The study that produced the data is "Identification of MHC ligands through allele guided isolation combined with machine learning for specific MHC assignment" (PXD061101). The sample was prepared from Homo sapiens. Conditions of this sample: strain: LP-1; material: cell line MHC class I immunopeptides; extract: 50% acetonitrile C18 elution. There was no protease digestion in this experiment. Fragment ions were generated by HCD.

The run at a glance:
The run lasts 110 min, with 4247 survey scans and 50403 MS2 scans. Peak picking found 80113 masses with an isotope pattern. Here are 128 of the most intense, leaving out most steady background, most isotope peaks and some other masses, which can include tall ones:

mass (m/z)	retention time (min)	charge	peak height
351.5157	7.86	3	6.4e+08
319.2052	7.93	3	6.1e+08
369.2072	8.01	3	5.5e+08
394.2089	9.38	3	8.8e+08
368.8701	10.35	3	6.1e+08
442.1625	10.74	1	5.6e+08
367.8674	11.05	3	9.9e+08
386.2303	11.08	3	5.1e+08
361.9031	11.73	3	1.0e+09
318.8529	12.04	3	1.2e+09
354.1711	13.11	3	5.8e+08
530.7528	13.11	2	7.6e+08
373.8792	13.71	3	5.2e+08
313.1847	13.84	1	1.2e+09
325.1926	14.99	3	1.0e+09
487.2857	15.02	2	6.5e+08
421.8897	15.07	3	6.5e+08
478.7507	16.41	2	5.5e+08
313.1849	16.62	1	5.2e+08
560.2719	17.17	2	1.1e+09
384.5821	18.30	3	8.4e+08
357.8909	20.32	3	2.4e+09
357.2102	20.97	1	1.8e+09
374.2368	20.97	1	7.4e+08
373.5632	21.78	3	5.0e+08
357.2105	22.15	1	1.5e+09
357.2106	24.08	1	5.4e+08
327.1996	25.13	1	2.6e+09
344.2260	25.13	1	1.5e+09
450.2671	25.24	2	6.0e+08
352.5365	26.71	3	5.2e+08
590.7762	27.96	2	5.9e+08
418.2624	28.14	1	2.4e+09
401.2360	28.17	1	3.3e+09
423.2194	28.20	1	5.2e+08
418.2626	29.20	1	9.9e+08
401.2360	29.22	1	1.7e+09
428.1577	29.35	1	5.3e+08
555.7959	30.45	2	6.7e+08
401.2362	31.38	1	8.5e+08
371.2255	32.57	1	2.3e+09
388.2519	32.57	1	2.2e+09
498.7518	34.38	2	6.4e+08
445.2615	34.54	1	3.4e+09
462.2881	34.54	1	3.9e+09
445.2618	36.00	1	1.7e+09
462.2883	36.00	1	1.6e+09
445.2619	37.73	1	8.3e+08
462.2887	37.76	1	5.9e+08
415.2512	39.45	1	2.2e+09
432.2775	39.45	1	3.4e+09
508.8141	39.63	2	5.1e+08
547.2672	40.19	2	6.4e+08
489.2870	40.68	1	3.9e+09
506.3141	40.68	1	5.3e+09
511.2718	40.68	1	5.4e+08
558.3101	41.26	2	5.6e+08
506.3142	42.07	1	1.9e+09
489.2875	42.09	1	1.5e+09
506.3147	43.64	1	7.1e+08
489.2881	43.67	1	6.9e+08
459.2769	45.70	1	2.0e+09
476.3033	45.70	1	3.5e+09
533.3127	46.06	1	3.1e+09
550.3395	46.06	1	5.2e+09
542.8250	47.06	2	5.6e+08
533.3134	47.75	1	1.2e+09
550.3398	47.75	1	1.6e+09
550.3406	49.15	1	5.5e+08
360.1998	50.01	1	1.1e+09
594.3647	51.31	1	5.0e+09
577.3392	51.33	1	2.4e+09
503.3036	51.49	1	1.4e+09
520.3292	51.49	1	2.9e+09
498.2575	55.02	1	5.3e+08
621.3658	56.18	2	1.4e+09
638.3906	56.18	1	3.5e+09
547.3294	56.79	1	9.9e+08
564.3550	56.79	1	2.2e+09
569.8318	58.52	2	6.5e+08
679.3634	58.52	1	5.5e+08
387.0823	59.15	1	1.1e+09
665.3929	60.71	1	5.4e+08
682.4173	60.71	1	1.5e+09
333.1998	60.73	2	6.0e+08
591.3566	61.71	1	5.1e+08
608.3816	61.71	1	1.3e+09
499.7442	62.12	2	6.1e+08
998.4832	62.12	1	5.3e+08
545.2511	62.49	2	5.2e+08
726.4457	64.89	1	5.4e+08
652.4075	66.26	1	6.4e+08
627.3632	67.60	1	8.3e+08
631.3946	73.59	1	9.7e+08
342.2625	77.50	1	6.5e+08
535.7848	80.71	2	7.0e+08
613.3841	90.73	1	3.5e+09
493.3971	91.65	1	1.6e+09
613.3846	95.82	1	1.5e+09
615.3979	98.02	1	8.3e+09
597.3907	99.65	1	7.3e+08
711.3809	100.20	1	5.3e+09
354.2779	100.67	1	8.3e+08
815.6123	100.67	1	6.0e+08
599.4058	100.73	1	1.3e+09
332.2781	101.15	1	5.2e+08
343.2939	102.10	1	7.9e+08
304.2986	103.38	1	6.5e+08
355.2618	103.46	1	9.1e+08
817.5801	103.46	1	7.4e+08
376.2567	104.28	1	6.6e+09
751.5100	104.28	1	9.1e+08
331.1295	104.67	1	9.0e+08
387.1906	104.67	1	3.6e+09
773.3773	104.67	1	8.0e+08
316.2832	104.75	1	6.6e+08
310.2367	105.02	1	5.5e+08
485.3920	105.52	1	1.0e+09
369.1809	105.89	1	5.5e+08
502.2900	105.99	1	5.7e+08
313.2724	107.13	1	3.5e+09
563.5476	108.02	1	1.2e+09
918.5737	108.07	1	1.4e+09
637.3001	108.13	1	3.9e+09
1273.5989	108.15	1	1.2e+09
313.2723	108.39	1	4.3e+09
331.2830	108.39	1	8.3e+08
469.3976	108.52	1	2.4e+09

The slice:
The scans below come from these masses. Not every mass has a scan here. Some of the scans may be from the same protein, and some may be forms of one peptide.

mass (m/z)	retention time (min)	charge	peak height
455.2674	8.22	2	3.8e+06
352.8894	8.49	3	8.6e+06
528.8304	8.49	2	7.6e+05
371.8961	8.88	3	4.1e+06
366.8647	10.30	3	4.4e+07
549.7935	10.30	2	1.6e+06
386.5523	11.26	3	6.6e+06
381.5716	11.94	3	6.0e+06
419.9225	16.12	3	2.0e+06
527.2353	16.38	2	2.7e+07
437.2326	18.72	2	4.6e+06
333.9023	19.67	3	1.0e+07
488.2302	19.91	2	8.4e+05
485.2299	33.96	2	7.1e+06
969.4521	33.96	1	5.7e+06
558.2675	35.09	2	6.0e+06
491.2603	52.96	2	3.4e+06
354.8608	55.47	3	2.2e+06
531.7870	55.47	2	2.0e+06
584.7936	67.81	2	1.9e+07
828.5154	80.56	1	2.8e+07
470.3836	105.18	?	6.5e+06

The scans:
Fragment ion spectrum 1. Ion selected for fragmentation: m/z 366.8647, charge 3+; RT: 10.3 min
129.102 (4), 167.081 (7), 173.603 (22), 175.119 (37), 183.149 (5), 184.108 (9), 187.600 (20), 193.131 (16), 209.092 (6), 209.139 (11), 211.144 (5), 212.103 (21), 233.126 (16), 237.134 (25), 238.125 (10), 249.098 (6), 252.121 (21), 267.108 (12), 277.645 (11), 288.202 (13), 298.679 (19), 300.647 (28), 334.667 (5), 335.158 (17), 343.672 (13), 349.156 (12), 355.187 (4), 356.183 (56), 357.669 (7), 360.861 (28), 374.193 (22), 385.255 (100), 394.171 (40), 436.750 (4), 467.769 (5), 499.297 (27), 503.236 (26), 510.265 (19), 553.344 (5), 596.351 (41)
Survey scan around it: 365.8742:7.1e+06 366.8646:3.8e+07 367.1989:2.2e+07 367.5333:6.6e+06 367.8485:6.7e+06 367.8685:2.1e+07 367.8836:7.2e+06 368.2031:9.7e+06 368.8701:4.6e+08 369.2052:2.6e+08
Peptide: HVHEPNPLR 99%
Source protein: Eukaryotic translation initiation factor 2-alpha kinase 1 (EIF2AK1, Q9BQI3)
Fragment annotation:
129.102 4 unknown
167.081 7 unknown
173.603 22 unknown
175.119 37 y1
183.149 5 internal-PL-CO
184.108 9 internal-PN-CO
187.600 20 b3++
193.131 16 y3++
209.092 6 unknown
209.139 11 a2
211.144 5 internal-PL
212.103 21 internal-PN
233.126 16 unknown
237.134 25 b2
238.125 10 unknown
249.098 6 internal-HE-H2O
252.121 21 b4++
267.108 12 internal-HE
277.645 11 unknown
288.202 13 y2
298.679 19 y5++
300.647 28 b5++
334.667 5 unknown
335.158 17 unknown
343.672 13 unknown
349.156 12 b6-NH3++
355.187 4 unknown
356.183 56 b3-H2O
357.669 7 b6++
360.861 28 precursor-H2O+++
374.193 22 b3
385.255 100 y3
394.171 40 unknown
436.750 4 unknown
467.769 5 unknown
499.297 27 y4
503.236 26 b4
510.265 19 unknown
553.344 5 unknown
596.351 41 y5

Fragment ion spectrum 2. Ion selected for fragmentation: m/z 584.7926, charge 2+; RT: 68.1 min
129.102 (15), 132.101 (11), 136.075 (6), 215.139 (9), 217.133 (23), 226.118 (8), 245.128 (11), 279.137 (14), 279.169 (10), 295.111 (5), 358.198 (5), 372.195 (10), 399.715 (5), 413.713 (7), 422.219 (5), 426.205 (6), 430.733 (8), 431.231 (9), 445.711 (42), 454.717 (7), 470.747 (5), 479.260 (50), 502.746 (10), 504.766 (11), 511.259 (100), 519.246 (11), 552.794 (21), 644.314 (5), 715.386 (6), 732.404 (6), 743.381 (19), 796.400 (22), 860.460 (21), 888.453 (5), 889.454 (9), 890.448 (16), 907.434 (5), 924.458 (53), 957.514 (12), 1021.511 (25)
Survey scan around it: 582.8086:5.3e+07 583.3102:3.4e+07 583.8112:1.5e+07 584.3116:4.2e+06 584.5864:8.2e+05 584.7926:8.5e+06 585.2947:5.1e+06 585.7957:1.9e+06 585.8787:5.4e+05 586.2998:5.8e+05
Peptide: FPQDRVFM[Oxidation]L 99%
Source protein: Dual E2 ubiquitin-conjugating enzyme/E3 ubiquitin-protein ligase BIRC6 (BIRC6, Q9NR09)
Fragment annotation:
129.102 15 unknown
132.101 11 y1
136.075 6 unknown
215.139 9 y2-CH4SO
217.133 23 a2
226.118 8 internal-PQ
245.128 11 b2
279.137 14 y2
279.169 10 unknown
295.111 5 internal-FM[Oxidation]
358.198 5 unknown
372.195 10 b6++
399.715 5 unknown
413.713 7 unknown
422.219 5 unknown
426.205 6 y3
430.733 8 unknown
431.231 9 unknown
445.711 42 unknown
454.717 7 unknown
470.747 5 unknown
479.260 50 y8-CH4SO++
502.746 10 y8-NH3++
504.766 11 unknown
511.259 100 y8++
519.246 11 b8++
552.794 21 precursor-CH4SO++
644.314 5 b5
715.386 6 a6
732.404 6 y6-CH4SO
743.381 19 b6
796.400 22 y6
860.460 21 y7-CH4SO
888.453 5 unknown
889.454 9 unknown
890.448 16 b7
907.434 5 y7-NH3
924.458 53 y7
957.514 12 y8-CH4SO
1021.511 25 y8

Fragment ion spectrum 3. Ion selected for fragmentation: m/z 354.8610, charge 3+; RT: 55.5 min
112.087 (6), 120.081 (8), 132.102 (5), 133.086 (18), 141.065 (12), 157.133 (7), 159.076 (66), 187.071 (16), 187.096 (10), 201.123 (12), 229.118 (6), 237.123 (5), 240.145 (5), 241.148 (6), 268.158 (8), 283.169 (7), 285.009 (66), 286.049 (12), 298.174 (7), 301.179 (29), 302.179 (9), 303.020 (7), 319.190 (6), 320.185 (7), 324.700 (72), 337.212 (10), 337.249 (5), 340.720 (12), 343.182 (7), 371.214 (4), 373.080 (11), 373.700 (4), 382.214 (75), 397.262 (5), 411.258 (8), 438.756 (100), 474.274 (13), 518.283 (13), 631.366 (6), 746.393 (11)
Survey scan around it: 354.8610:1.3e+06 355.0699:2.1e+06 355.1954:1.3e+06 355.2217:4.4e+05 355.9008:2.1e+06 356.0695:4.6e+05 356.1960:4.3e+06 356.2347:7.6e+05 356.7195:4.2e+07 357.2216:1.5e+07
Peptide: DALDLFRGR 99%
Source protein: DNA primase large subunit (PRIM2, P49643)
Fragment annotation:
112.087 6 imm R-NH3
120.081 8 imm F
132.102 5 unknown
133.086 18 unknown
141.065 12 unknown
157.133 7 unknown
159.076 66 a2
187.071 16 b2
187.096 10 unknown
201.123 12 internal-LD-CO
229.118 6 internal-LD
237.123 5 unknown
240.145 5 unknown
241.148 6 unknown
268.158 8 y4++
283.169 7 unknown
285.009 66 unknown
286.049 12 unknown
298.174 7 unknown
301.179 29 unknown
302.179 9 unknown
303.020 7 unknown
319.190 6 unknown
320.185 7 unknown
324.700 72 y5++
337.212 10 unknown
337.249 5 unknown
340.720 12 unknown
343.182 7 unknown
371.214 4 y3-NH3
373.080 11 unknown
373.700 4 y6-NH3++
382.214 75 y6++
397.262 5 unknown
411.258 8 unknown
438.756 100 y7++
474.274 13 y8++
518.283 13 y4-NH3
631.366 6 y5-NH3
746.393 11 y6-NH3

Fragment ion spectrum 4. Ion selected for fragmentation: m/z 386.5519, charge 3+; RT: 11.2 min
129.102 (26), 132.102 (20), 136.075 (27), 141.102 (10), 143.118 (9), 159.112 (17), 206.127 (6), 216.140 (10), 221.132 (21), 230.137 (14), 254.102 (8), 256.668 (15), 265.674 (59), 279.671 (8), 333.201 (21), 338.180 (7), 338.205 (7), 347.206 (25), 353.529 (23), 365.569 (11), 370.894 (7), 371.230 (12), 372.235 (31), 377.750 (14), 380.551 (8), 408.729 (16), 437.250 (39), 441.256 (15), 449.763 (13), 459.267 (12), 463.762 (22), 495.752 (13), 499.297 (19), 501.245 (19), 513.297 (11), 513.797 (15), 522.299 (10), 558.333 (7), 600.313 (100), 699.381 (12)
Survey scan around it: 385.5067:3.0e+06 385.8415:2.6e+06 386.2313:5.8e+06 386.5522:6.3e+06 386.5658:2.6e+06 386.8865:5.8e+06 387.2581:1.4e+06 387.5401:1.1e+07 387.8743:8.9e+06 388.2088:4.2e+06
Peptide: RSKSVYYRV 99%
Source protein: Golgi resident protein GCP60 (ACBD3, Q9H3P7)
Fragment annotation:
129.102 26 unknown
132.102 20 unknown
136.075 27 imm Y
141.102 10 unknown
143.118 9 unknown
159.112 17 unknown
206.127 6 unknown
216.140 10 unknown
221.132 21 b4-H2O++
230.137 14 b4++
254.102 8 unknown
256.668 15 unknown
265.674 59 unknown
279.671 8 b5++
333.201 21 unknown
338.180 7 unknown
338.205 7 unknown
347.206 25 unknown
353.529 23 unknown
365.569 11 unknown
370.894 7 unknown
371.230 12 unknown
372.235 31 b3
377.750 14 unknown
380.551 8 precursor-H2O+++
408.729 16 unknown
437.250 39 y3
441.256 15 b4-H2O
449.763 13 unknown
459.267 12 b4
463.762 22 unknown
495.752 13 unknown
499.297 19 unknown
501.245 19 unknown
513.297 11 unknown
513.797 15 unknown
522.299 10 unknown
558.333 7 b5
600.313 100 y4
699.381 12 y5

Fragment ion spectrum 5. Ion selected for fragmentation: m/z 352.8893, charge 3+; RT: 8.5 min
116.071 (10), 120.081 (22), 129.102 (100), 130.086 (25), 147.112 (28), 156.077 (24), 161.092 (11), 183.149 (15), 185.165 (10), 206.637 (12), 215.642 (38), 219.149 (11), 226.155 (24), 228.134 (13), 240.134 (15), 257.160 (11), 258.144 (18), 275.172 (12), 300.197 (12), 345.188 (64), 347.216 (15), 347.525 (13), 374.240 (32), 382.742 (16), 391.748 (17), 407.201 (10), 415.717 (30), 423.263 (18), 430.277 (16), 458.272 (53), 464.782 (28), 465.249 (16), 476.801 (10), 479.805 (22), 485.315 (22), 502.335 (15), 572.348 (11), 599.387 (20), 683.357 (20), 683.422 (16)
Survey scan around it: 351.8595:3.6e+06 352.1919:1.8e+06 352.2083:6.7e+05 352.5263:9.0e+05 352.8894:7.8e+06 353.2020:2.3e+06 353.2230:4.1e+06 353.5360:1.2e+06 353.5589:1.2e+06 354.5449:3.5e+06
Peptide: STRIPKVQK 99%
Source protein: Heat shock 70 kDa protein 1A (HSPA1A, P0DMV8) (or a close relative)
Fragment annotation:
116.071 10 unknown
120.081 22 unknown
129.102 100 y1-H2O
130.086 25 y1-NH3
147.112 28 y1
156.077 24 unknown
161.092 11 a2
183.149 15 unknown
185.165 10 unknown
206.637 12 unknown
215.642 38 unknown
219.149 11 unknown
226.155 24 internal-PK
228.134 13 internal-VQ
240.134 15 unknown
257.160 11 y2-H2O
258.144 18 y2-NH3
275.172 12 y2
300.197 12 y5++
345.188 64 b3
347.216 15 precursor-NH3+++
347.525 13 unknown
374.240 32 y3
382.742 16 b7-H2O++
391.748 17 b7++
407.201 10 unknown
415.717 30 unknown
423.263 18 unknown
430.277 16 a4
458.272 53 b4
464.782 28 unknown
465.249 16 unknown
476.801 10 y8-NH3++
479.805 22 unknown
485.315 22 y8++
502.335 15 y4
572.348 11 unknown
599.387 20 y5
683.357 20 unknown
683.422 16 b6

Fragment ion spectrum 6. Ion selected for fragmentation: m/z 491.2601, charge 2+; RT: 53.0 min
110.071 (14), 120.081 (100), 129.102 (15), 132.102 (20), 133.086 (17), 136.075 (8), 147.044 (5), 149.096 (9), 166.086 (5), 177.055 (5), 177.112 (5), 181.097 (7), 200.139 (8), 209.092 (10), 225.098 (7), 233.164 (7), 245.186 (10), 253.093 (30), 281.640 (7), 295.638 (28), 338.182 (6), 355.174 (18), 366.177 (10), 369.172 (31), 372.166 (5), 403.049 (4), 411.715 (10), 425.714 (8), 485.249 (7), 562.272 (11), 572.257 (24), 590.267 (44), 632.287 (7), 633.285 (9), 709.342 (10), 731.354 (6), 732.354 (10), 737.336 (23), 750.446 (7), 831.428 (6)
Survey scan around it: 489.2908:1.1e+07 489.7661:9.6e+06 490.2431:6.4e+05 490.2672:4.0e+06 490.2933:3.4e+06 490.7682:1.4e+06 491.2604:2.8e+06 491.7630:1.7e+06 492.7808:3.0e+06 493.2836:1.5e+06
Peptide: DHISHFIL 98%
Source protein: DNA primase large subunit (PRIM2, P49643)
Fragment annotation:
110.071 14 imm H
120.081 100 imm F
129.102 15 unknown
132.102 20 y1
133.086 17 unknown
136.075 8 unknown
147.044 5 unknown
149.096 9 unknown
166.086 5 unknown
177.055 5 unknown
177.112 5 unknown
181.097 7 unknown
200.139 8 unknown
209.092 10 unknown
225.098 7 a2
233.164 7 unknown
245.186 10 y2
253.093 30 b2
281.640 7 unknown
295.638 28 b5++
338.182 6 a3
355.174 18 unknown
366.177 10 b3
369.172 31 b6++
372.166 5 internal-SHF
403.049 4 unknown
411.715 10 unknown
425.714 8 b7++
485.249 7 internal-ISHF
562.272 11 a5
572.257 24 b5-H2O
590.267 44 b5
632.287 7 unknown
633.285 9 unknown
709.342 10 a6
731.354 6 unknown
732.354 10 unknown
737.336 23 b6
750.446 7 unknown
831.428 6 unknown

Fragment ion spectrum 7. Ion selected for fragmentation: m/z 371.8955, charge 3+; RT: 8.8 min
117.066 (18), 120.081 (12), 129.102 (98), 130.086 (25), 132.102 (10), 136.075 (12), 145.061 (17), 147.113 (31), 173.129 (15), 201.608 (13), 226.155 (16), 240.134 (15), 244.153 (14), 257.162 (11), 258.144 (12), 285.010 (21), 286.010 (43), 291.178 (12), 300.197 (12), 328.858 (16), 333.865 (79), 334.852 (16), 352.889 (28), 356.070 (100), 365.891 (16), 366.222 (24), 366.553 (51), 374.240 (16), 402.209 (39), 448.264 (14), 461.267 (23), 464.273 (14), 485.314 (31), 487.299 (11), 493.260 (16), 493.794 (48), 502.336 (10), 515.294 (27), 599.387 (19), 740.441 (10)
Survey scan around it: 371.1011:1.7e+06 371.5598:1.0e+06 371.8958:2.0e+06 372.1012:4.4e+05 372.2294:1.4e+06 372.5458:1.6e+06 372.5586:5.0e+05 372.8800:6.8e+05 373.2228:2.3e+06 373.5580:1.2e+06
Against scan 5, the neutral mass is about 57.02 Da heavier. The peaks in common include scan 5's y1, y3, y4, y5, y5++ and y8++. Moved by the same mass: that scan's b3 to 402.209 (b4 here), b4 to 515.294 (b5 here), b6 to 740.441 (b7 here).
Peptide: GSTRIPKVQK 99%
Source protein: Heat shock 70 kDa protein 1A (HSPA1A, P0DMV8) (or a close relative)
Fragment annotation:
117.066 18 a2
120.081 12 unknown
129.102 98 y1-H2O
130.086 25 y1-NH3
132.102 10 unknown
136.075 12 unknown
145.061 17 b2
147.113 31 y1
173.129 15 unknown
201.608 13 b4++
226.155 16 unknown
240.134 15 unknown
244.153 14 unknown
257.162 11 y2-H2O
258.144 12 y2-NH3
285.010 21 unknown
286.010 43 unknown
291.178 12 unknown
300.197 12 y5++
328.858 16 unknown
333.865 79 unknown
334.852 16 unknown
352.889 28 y9+++
356.070 100 unknown
365.891 16 precursor-H2O+++
366.222 24 precursor-NH3+++
366.553 51 unknown
374.240 16 y3
402.209 39 b4
448.264 14 unknown
461.267 23 unknown
464.273 14 unknown
485.314 31 y8++
487.299 11 a5
493.260 16 unknown
493.794 48 unknown
502.336 10 y4
515.294 27 b5
599.387 19 y5
740.441 10 b7

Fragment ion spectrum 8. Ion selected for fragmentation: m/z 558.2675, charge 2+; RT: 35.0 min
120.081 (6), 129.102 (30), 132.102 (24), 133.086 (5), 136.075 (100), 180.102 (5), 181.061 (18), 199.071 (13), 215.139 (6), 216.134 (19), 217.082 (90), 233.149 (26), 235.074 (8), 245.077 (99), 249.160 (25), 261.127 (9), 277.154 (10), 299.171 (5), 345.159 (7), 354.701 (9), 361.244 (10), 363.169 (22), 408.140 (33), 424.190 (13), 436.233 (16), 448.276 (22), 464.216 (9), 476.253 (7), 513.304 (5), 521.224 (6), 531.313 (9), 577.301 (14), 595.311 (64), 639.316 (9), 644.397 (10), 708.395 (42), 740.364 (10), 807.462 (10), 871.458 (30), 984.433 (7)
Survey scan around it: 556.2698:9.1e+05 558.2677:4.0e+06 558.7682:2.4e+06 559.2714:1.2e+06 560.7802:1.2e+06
Peptide: DEYIM[Oxidation]SKTL 99%
Source protein: Serine/threonine-protein kinase Chk2 (CHEK2, O96017)
Fragment annotation:
120.081 6 unknown
129.102 30 unknown
132.102 24 y1
133.086 5 unknown
136.075 100 imm Y
180.102 5 unknown
181.061 18 unknown
199.071 13 unknown
215.139 6 y2-H2O
216.134 19 internal-SK
217.082 90 a2
233.149 26 y2
235.074 8 internal-M[Oxidation]S
245.077 99 b2
249.160 25 internal-YI-CO
261.127 9 internal-IM[Oxidation]
277.154 10 internal-YI
299.171 5 unknown
345.159 7 internal-M[Oxidation]SK-H2O
354.701 9 y6++
361.244 10 y3
363.169 22 internal-M[Oxidation]SK
408.140 33 b3
424.190 13 internal-YIM[Oxidation]
436.233 16 y7++
448.276 22 y4
464.216 9 internal-M[Oxidation]SKT
476.253 7 internal-IM[Oxidation]SK
513.304 5 unknown
521.224 6 b4
531.313 9 y5-CH4SO
577.301 14 y5-H2O
595.311 64 y5
639.316 9 unknown
644.397 10 y6-CH4SO
708.395 42 y6
740.364 10 unknown
807.462 10 y7-CH4SO
871.458 30 y7
984.433 7 b8

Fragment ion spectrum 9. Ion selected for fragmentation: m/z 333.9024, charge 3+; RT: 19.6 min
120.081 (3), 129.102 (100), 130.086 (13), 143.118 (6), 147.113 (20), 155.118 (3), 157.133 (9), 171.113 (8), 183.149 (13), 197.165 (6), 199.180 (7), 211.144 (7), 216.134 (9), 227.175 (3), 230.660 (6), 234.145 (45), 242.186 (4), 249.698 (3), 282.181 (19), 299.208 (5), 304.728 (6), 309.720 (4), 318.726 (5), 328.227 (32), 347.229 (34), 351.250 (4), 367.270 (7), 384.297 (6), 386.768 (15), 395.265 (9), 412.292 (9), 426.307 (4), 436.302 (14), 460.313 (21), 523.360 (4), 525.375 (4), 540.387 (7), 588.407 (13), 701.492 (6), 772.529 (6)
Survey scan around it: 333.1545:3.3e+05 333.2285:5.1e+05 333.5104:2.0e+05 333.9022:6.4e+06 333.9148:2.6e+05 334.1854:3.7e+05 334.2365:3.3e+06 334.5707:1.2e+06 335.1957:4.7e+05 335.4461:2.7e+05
Peptide: KVAIKIISK 99%
Source protein: Serine/threonine-protein kinase Chk2 (CHEK2, O96017)
Fragment annotation:
120.081 3 unknown
129.102 100 y1-H2O
130.086 13 y1-NH3
143.118 6 internal-VA-CO
147.113 20 y1
155.118 3 unknown
157.133 9 unknown
171.113 8 internal-VA
183.149 13 unknown
197.165 6 unknown
199.180 7 internal-II-CO
211.144 7 b2-NH3
216.134 9 y2-H2O
227.175 3 internal-II
230.660 6 y4++
234.145 45 y2
242.186 4 internal-IK
249.698 3 unknown
282.181 19 b3-NH3
299.208 5 b3
304.728 6 unknown
309.720 4 unknown
318.726 5 b6-NH3++
328.227 32 precursor-NH3+++
347.229 34 y3
351.250 4 y6++
367.270 7 unknown
384.297 6 a4
386.768 15 y7++
395.265 9 b4-NH3
412.292 9 b4
426.307 4 internal-AIKI
436.302 14 y8++
460.313 21 y4
523.360 4 b5-NH3
525.375 4 unknown
540.387 7 b5
588.407 13 y5
701.492 6 y6
772.529 6 y7

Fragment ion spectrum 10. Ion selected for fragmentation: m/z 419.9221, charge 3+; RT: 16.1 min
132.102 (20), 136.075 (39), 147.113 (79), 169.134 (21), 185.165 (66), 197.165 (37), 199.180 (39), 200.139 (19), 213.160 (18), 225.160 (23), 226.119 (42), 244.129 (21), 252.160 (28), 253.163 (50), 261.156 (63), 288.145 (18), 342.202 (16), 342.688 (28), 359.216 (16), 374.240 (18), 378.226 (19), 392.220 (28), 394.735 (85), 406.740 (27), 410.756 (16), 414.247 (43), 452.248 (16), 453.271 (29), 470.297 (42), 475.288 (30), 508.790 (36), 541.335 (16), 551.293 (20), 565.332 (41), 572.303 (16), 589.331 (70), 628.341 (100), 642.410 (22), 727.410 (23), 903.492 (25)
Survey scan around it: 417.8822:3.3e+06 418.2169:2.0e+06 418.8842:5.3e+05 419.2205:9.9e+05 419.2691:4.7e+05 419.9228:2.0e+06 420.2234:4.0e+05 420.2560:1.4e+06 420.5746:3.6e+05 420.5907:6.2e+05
Peptide: KLLDAKNTINK 99%
Source protein: Tight junction-associated protein 1 (TJAP1, Q5JTD0)
Fragment annotation:
132.102 20 unknown
136.075 39 unknown
147.113 79 y1
169.134 21 b3-H2O++
185.165 66 unknown
197.165 37 unknown
199.180 39 unknown
200.139 19 internal-AK
213.160 18 unknown
225.160 23 b2-NH3
226.119 42 unknown
244.129 21 y2-NH3
252.160 28 unknown
253.163 50 unknown
261.156 63 y2
288.145 18 unknown
342.202 16 internal-LLD
342.688 28 unknown
359.216 16 y6++
374.240 18 y3
378.226 19 unknown
392.220 28 unknown
394.735 85 y7++
406.740 27 unknown
410.756 16 unknown
414.247 43 precursor-NH3+++
452.248 16 y8++
453.271 29 b4-NH3
470.297 42 b4
475.288 30 y4
508.790 36 y9++
541.335 16 b5
551.293 20 unknown
565.332 41 y10++
572.303 16 y5-NH3
589.331 70 y5
628.341 100 unknown
642.410 22 unknown
727.410 23 unknown
903.492 25 y8

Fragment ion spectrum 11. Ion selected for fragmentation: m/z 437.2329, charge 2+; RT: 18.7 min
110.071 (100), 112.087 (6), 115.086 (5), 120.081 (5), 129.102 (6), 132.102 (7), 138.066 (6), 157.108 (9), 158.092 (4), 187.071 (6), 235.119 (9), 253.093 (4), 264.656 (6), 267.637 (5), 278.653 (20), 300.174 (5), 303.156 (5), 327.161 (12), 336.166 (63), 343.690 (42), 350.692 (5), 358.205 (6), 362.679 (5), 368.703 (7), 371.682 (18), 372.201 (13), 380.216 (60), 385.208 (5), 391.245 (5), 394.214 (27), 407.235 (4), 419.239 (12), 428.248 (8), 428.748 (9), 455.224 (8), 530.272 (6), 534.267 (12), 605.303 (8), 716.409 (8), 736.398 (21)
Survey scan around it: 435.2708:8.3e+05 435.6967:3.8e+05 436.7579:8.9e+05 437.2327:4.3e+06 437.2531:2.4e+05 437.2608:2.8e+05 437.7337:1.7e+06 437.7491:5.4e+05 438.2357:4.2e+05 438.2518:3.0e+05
Peptide: HPALHDAL 99%
Source protein: tRNA:m(4)X modification enzyme TRM13 homolog (TRMT13, Q9NUP7)
Fragment annotation:
110.071 100 imm H
112.087 6 unknown
115.086 5 unknown
120.081 5 unknown
129.102 6 unknown
132.102 7 y1
138.066 6 unknown
157.108 9 unknown
158.092 4 unknown
187.071 6 internal-DA
235.119 9 b2
253.093 4 internal-HD
264.656 6 unknown
267.637 5 unknown
278.653 20 b5++
300.174 5 unknown
303.156 5 unknown
327.161 12 b6-H2O++
336.166 63 b6++
343.690 42 unknown
350.692 5 unknown
358.205 6 unknown
362.679 5 b7-H2O++
368.703 7 y7++
371.682 18 b7++
372.201 13 unknown
380.216 60 unknown
385.208 5 unknown
391.245 5 a4
394.214 27 unknown
407.235 4 unknown
419.239 12 b4
428.248 8 unknown
428.748 9 unknown
455.224 8 y4
530.272 6 unknown
534.267 12 internal-PALHD
605.303 8 internal-PALHDA
716.409 8 unknown
736.398 21 y7

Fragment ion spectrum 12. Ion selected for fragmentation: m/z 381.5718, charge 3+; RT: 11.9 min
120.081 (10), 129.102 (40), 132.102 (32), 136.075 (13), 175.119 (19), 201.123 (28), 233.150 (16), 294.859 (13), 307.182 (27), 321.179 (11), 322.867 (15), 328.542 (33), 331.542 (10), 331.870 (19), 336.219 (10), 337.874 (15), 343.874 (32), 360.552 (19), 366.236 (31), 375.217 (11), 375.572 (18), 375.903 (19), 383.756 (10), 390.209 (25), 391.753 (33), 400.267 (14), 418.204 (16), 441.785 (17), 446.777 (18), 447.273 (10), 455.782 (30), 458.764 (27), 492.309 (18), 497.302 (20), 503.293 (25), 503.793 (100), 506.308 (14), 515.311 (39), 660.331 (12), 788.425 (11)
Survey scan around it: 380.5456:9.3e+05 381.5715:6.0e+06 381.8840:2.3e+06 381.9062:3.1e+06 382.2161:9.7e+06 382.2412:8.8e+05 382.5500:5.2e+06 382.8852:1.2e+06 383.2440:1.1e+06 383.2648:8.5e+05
Peptide: RVRELKQTL 90%
Source protein: F-box/LRR-repeat protein 18 (FBXL18, Q96ME1)
Fragment annotation:
120.081 10 b2-NH3++
129.102 40 unknown
132.102 32 y1
136.075 13 unknown
175.119 19 unknown
201.123 28 unknown
233.150 16 y2
294.859 13 unknown
307.182 27 unknown
321.179 11 unknown
322.867 15 unknown
328.542 33 unknown
331.542 10 unknown
331.870 19 unknown
336.219 10 unknown
337.874 15 unknown
343.874 32 unknown
360.552 19 unknown
366.236 31 unknown
375.217 11 unknown
375.572 18 precursor-H2O+++
375.903 19 precursor-H2O+++ 13C
383.756 10 unknown
390.209 25 unknown
391.753 33 b6++
400.267 14 unknown
418.204 16 unknown
441.785 17 unknown
446.777 18 b7-H2O++
447.273 10 b7-NH3++
455.782 30 b7++
458.764 27 unknown
492.309 18 unknown
497.302 20 b8-H2O++
503.293 25 unknown
503.793 100 unknown
506.308 14 b8++
515.311 39 unknown
660.331 12 unknown
788.425 11 unknown

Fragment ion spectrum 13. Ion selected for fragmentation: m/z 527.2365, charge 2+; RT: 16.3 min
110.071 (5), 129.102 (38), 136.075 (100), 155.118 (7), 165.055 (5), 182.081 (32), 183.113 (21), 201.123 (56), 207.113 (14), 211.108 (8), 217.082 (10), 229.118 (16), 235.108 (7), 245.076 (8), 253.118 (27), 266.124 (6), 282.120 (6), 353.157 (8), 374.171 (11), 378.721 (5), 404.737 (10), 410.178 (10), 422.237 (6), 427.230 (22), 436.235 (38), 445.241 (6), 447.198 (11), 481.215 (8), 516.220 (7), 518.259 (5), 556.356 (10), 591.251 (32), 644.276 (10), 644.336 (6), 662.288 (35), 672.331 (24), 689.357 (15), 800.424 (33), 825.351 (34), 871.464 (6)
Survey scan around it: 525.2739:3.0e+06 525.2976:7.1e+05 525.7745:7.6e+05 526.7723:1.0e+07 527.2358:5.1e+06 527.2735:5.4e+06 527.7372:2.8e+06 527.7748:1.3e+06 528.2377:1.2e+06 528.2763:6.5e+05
Peptide: EVYAGSHQY 99%
Source protein: Golgi resident protein GCP60 (ACBD3, Q9H3P7)
Fragment annotation:
110.071 5 imm H
129.102 38 unknown
136.075 100 imm Y
155.118 7 unknown
165.055 5 unknown
182.081 32 y1
183.113 21 unknown
201.123 56 a2
207.113 14 internal-YA-CO
211.108 8 b2-H2O
217.082 10 unknown
229.118 16 b2
235.108 7 internal-YA
245.076 8 unknown
253.118 27 unknown
266.124 6 internal-HQ
282.120 6 internal-GSH
353.157 8 internal-SHQ
374.171 11 b3-H2O
378.721 5 unknown
404.737 10 unknown
410.178 10 internal-GSHQ
422.237 6 unknown
427.230 22 unknown
436.235 38 unknown
445.241 6 unknown
447.198 11 y3
481.215 8 unknown
516.220 7 y4-H2O
518.259 5 unknown
556.356 10 unknown
591.251 32 y5
644.276 10 y6-H2O
644.336 6 unknown
662.288 35 y6
672.331 24 unknown
689.357 15 unknown
800.424 33 unknown
825.351 34 y7
871.464 6 unknown

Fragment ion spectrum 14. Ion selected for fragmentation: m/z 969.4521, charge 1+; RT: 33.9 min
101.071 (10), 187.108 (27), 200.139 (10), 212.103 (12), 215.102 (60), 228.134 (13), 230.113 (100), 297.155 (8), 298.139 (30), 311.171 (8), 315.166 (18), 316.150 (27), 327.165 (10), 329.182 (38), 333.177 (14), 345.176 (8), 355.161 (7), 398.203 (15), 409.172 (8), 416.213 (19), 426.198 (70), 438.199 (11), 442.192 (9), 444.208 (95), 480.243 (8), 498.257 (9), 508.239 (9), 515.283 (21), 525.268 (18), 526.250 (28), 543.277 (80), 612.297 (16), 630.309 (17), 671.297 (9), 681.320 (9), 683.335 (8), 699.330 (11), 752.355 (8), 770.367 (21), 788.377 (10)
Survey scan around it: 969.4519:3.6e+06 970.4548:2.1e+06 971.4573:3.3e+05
Peptide: DVTQVSSAY 99%
Source protein: Src substrate cortactin (CTTN, Q14247)
Fragment annotation:
101.071 10 imm Q
187.108 27 a2
200.139 10 internal-QV-CO
212.103 12 internal-TQ-H2O
215.102 60 b2
228.134 13 internal-QV
230.113 100 internal-TQ
297.155 8 internal-QVS-H2O
298.139 30 unknown
311.171 8 internal-VTQ-H2O
315.166 18 internal-QVS
316.150 27 b3
327.165 10 unknown
329.182 38 internal-VTQ
333.177 14 unknown
345.176 8 internal-VSSA
355.161 7 unknown
398.203 15 unknown
409.172 8 y4-H2O
416.213 19 a4
426.198 70 b4-H2O
438.199 11 unknown
442.192 9 unknown
444.208 95 b4
480.243 8 unknown
498.257 9 unknown
508.239 9 y5-H2O
515.283 21 a5
525.268 18 b5-H2O
526.250 28 y5
543.277 80 b5
612.297 16 b6-H2O
630.309 17 b6
671.297 9 unknown
681.320 9 unknown
683.335 8 unknown
699.330 11 b7-H2O
752.355 8 unknown
770.367 21 b8-H2O
788.377 10 b8

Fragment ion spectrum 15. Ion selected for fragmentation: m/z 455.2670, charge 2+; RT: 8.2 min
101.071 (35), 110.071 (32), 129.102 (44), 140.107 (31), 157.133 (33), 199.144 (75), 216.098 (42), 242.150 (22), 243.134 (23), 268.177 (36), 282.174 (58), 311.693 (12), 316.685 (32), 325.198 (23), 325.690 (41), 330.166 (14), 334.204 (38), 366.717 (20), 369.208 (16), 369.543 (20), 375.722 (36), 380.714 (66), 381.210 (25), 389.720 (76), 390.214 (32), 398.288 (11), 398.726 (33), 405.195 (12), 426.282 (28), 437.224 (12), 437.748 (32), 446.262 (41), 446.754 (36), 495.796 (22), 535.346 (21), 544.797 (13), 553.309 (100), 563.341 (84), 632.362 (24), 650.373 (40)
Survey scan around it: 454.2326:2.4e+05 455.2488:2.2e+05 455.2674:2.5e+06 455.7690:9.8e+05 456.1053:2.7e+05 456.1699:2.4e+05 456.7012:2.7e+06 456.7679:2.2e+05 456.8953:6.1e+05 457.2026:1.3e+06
Peptide: VRAVHSQL 80%
Source protein: Cyclin-F (CCNF, P41002), if the peptide is right
Fragment annotation:
101.071 35 imm Q
110.071 32 imm H
129.102 44 unknown
140.107 31 unknown
157.133 33 unknown
199.144 75 unknown
216.098 42 internal-SQ
242.150 22 y2-H2O
243.134 23 y2-NH3
268.177 36 unknown
282.174 58 b5++
311.693 12 unknown
316.685 32 b6-H2O++
325.198 23 unknown
325.690 41 b6++
330.166 14 y3-NH3
334.204 38 unknown
366.717 20 unknown
369.208 16 unknown
369.543 20 unknown
375.722 36 unknown
380.714 66 b7-H2O++
381.210 25 b7-NH3++
389.720 76 b7++
390.214 32 unknown
398.288 11 a4
398.726 33 unknown
405.195 12 unknown
426.282 28 b4
437.224 12 unknown
437.748 32 unknown
446.262 41 precursor-H2O++
446.754 36 precursor-NH3++
495.796 22 unknown
535.346 21 a5
544.797 13 unknown
553.309 100 unknown
563.341 84 b5
632.362 24 b6-H2O
650.373 40 b6

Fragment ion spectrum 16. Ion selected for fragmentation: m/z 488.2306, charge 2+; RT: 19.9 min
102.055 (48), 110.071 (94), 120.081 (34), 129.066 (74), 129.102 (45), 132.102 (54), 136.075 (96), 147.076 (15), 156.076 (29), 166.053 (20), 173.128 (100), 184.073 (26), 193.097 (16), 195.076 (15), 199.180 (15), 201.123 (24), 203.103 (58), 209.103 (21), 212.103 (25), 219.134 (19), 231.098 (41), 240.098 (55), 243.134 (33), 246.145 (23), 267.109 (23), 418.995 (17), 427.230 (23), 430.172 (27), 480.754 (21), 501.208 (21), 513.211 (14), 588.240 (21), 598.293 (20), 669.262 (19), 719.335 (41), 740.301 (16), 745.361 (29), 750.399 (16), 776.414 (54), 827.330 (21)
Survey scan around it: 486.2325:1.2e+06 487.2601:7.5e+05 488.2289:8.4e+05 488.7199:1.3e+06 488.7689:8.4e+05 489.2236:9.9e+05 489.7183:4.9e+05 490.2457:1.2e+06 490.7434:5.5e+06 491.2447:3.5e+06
Peptide: TEFGGVTQH 70%
Source protein: Separin (ESPL1, Q14674), if the peptide is right
Fragment annotation:
102.055 48 imm E
110.071 94 imm H
120.081 34 imm F
129.066 74 unknown
129.102 45 unknown
132.102 54 unknown
136.075 96 unknown
147.076 15 unknown
156.076 29 y1
166.053 20 unknown
173.128 100 unknown
184.073 26 unknown
193.097 16 unknown
195.076 15 unknown
199.180 15 unknown
201.123 24 unknown
203.103 58 a2
209.103 21 unknown
212.103 25 unknown
219.134 19 unknown
231.098 41 b2
240.098 55 unknown
243.134 33 unknown
246.145 23 unknown
267.109 23 y2-NH3
418.995 17 unknown
427.230 23 unknown
430.172 27 unknown
480.754 21 unknown
501.208 21 unknown
513.211 14 unknown
588.240 21 unknown
598.293 20 y6
669.262 19 unknown
719.335 41 unknown
740.301 16 unknown
745.361 29 y7
750.399 16 unknown
776.414 54 unknown
827.330 21 unknown

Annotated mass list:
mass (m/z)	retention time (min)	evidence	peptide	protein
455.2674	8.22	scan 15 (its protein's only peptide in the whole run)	VRAVHSQL (uncertain)	CCNF, if the peptide is right (rests on one peptide)
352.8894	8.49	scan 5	STRIPKVQK	HSPA1A (or a close relative)
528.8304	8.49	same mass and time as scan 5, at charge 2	STRIPKVQK	HSPA1A (or a close relative)
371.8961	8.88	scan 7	GSTRIPKVQK	HSPA1A (or a close relative)
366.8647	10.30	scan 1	HVHEPNPLR	EIF2AK1
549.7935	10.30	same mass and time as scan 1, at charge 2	HVHEPNPLR	EIF2AK1
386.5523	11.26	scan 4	RSKSVYYRV	ACBD3
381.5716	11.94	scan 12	RVRELKQTL	FBXL18
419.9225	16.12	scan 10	KLLDAKNTINK	TJAP1
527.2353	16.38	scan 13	EVYAGSHQY	ACBD3
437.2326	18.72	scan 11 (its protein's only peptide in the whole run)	HPALHDAL	TRMT13 (rests on one peptide)
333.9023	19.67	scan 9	KVAIKIISK	CHEK2
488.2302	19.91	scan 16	TEFGGVTQH (uncertain)	ESPL1, if the peptide is right
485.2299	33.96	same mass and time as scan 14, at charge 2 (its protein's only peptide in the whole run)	DVTQVSSAY	CTTN (rests on one peptide)
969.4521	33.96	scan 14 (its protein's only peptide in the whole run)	DVTQVSSAY	CTTN (rests on one peptide)
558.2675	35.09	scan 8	DEYIM[Oxidation]SKTL	CHEK2
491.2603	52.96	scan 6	DHISHFIL	PRIM2
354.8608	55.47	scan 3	DALDLFRGR	PRIM2
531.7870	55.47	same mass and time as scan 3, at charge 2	DALDLFRGR	PRIM2
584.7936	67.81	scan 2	FPQDRVFM[Oxidation]L	BIRC6
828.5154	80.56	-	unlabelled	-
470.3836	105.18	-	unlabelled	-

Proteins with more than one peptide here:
- Scans 3 and 6: 2 peptides of DNA primase large subunit (PRIM2, P49643). These scans cover residues 99-106 and 190-198 of its 509 residues.
- Scans 4 and 13: 2 peptides of Golgi resident protein GCP60 (ACBD3, Q9H3P7). These scans cover residues 490-498 and 516-524 of its 528 residues.
- Scans 5 and 7: 2 peptides of Heat shock 70 kDa protein 1A (HSPA1A, P0DMV8). These scans cover residues 339-348 of its 641 residues. Each could also come from a close relative.
- Scans 8 and 9: 2 peptides of Serine/threonine-protein kinase Chk2 (CHEK2, O96017). These scans cover residues 218-226 and 245-253 of its 543 residues.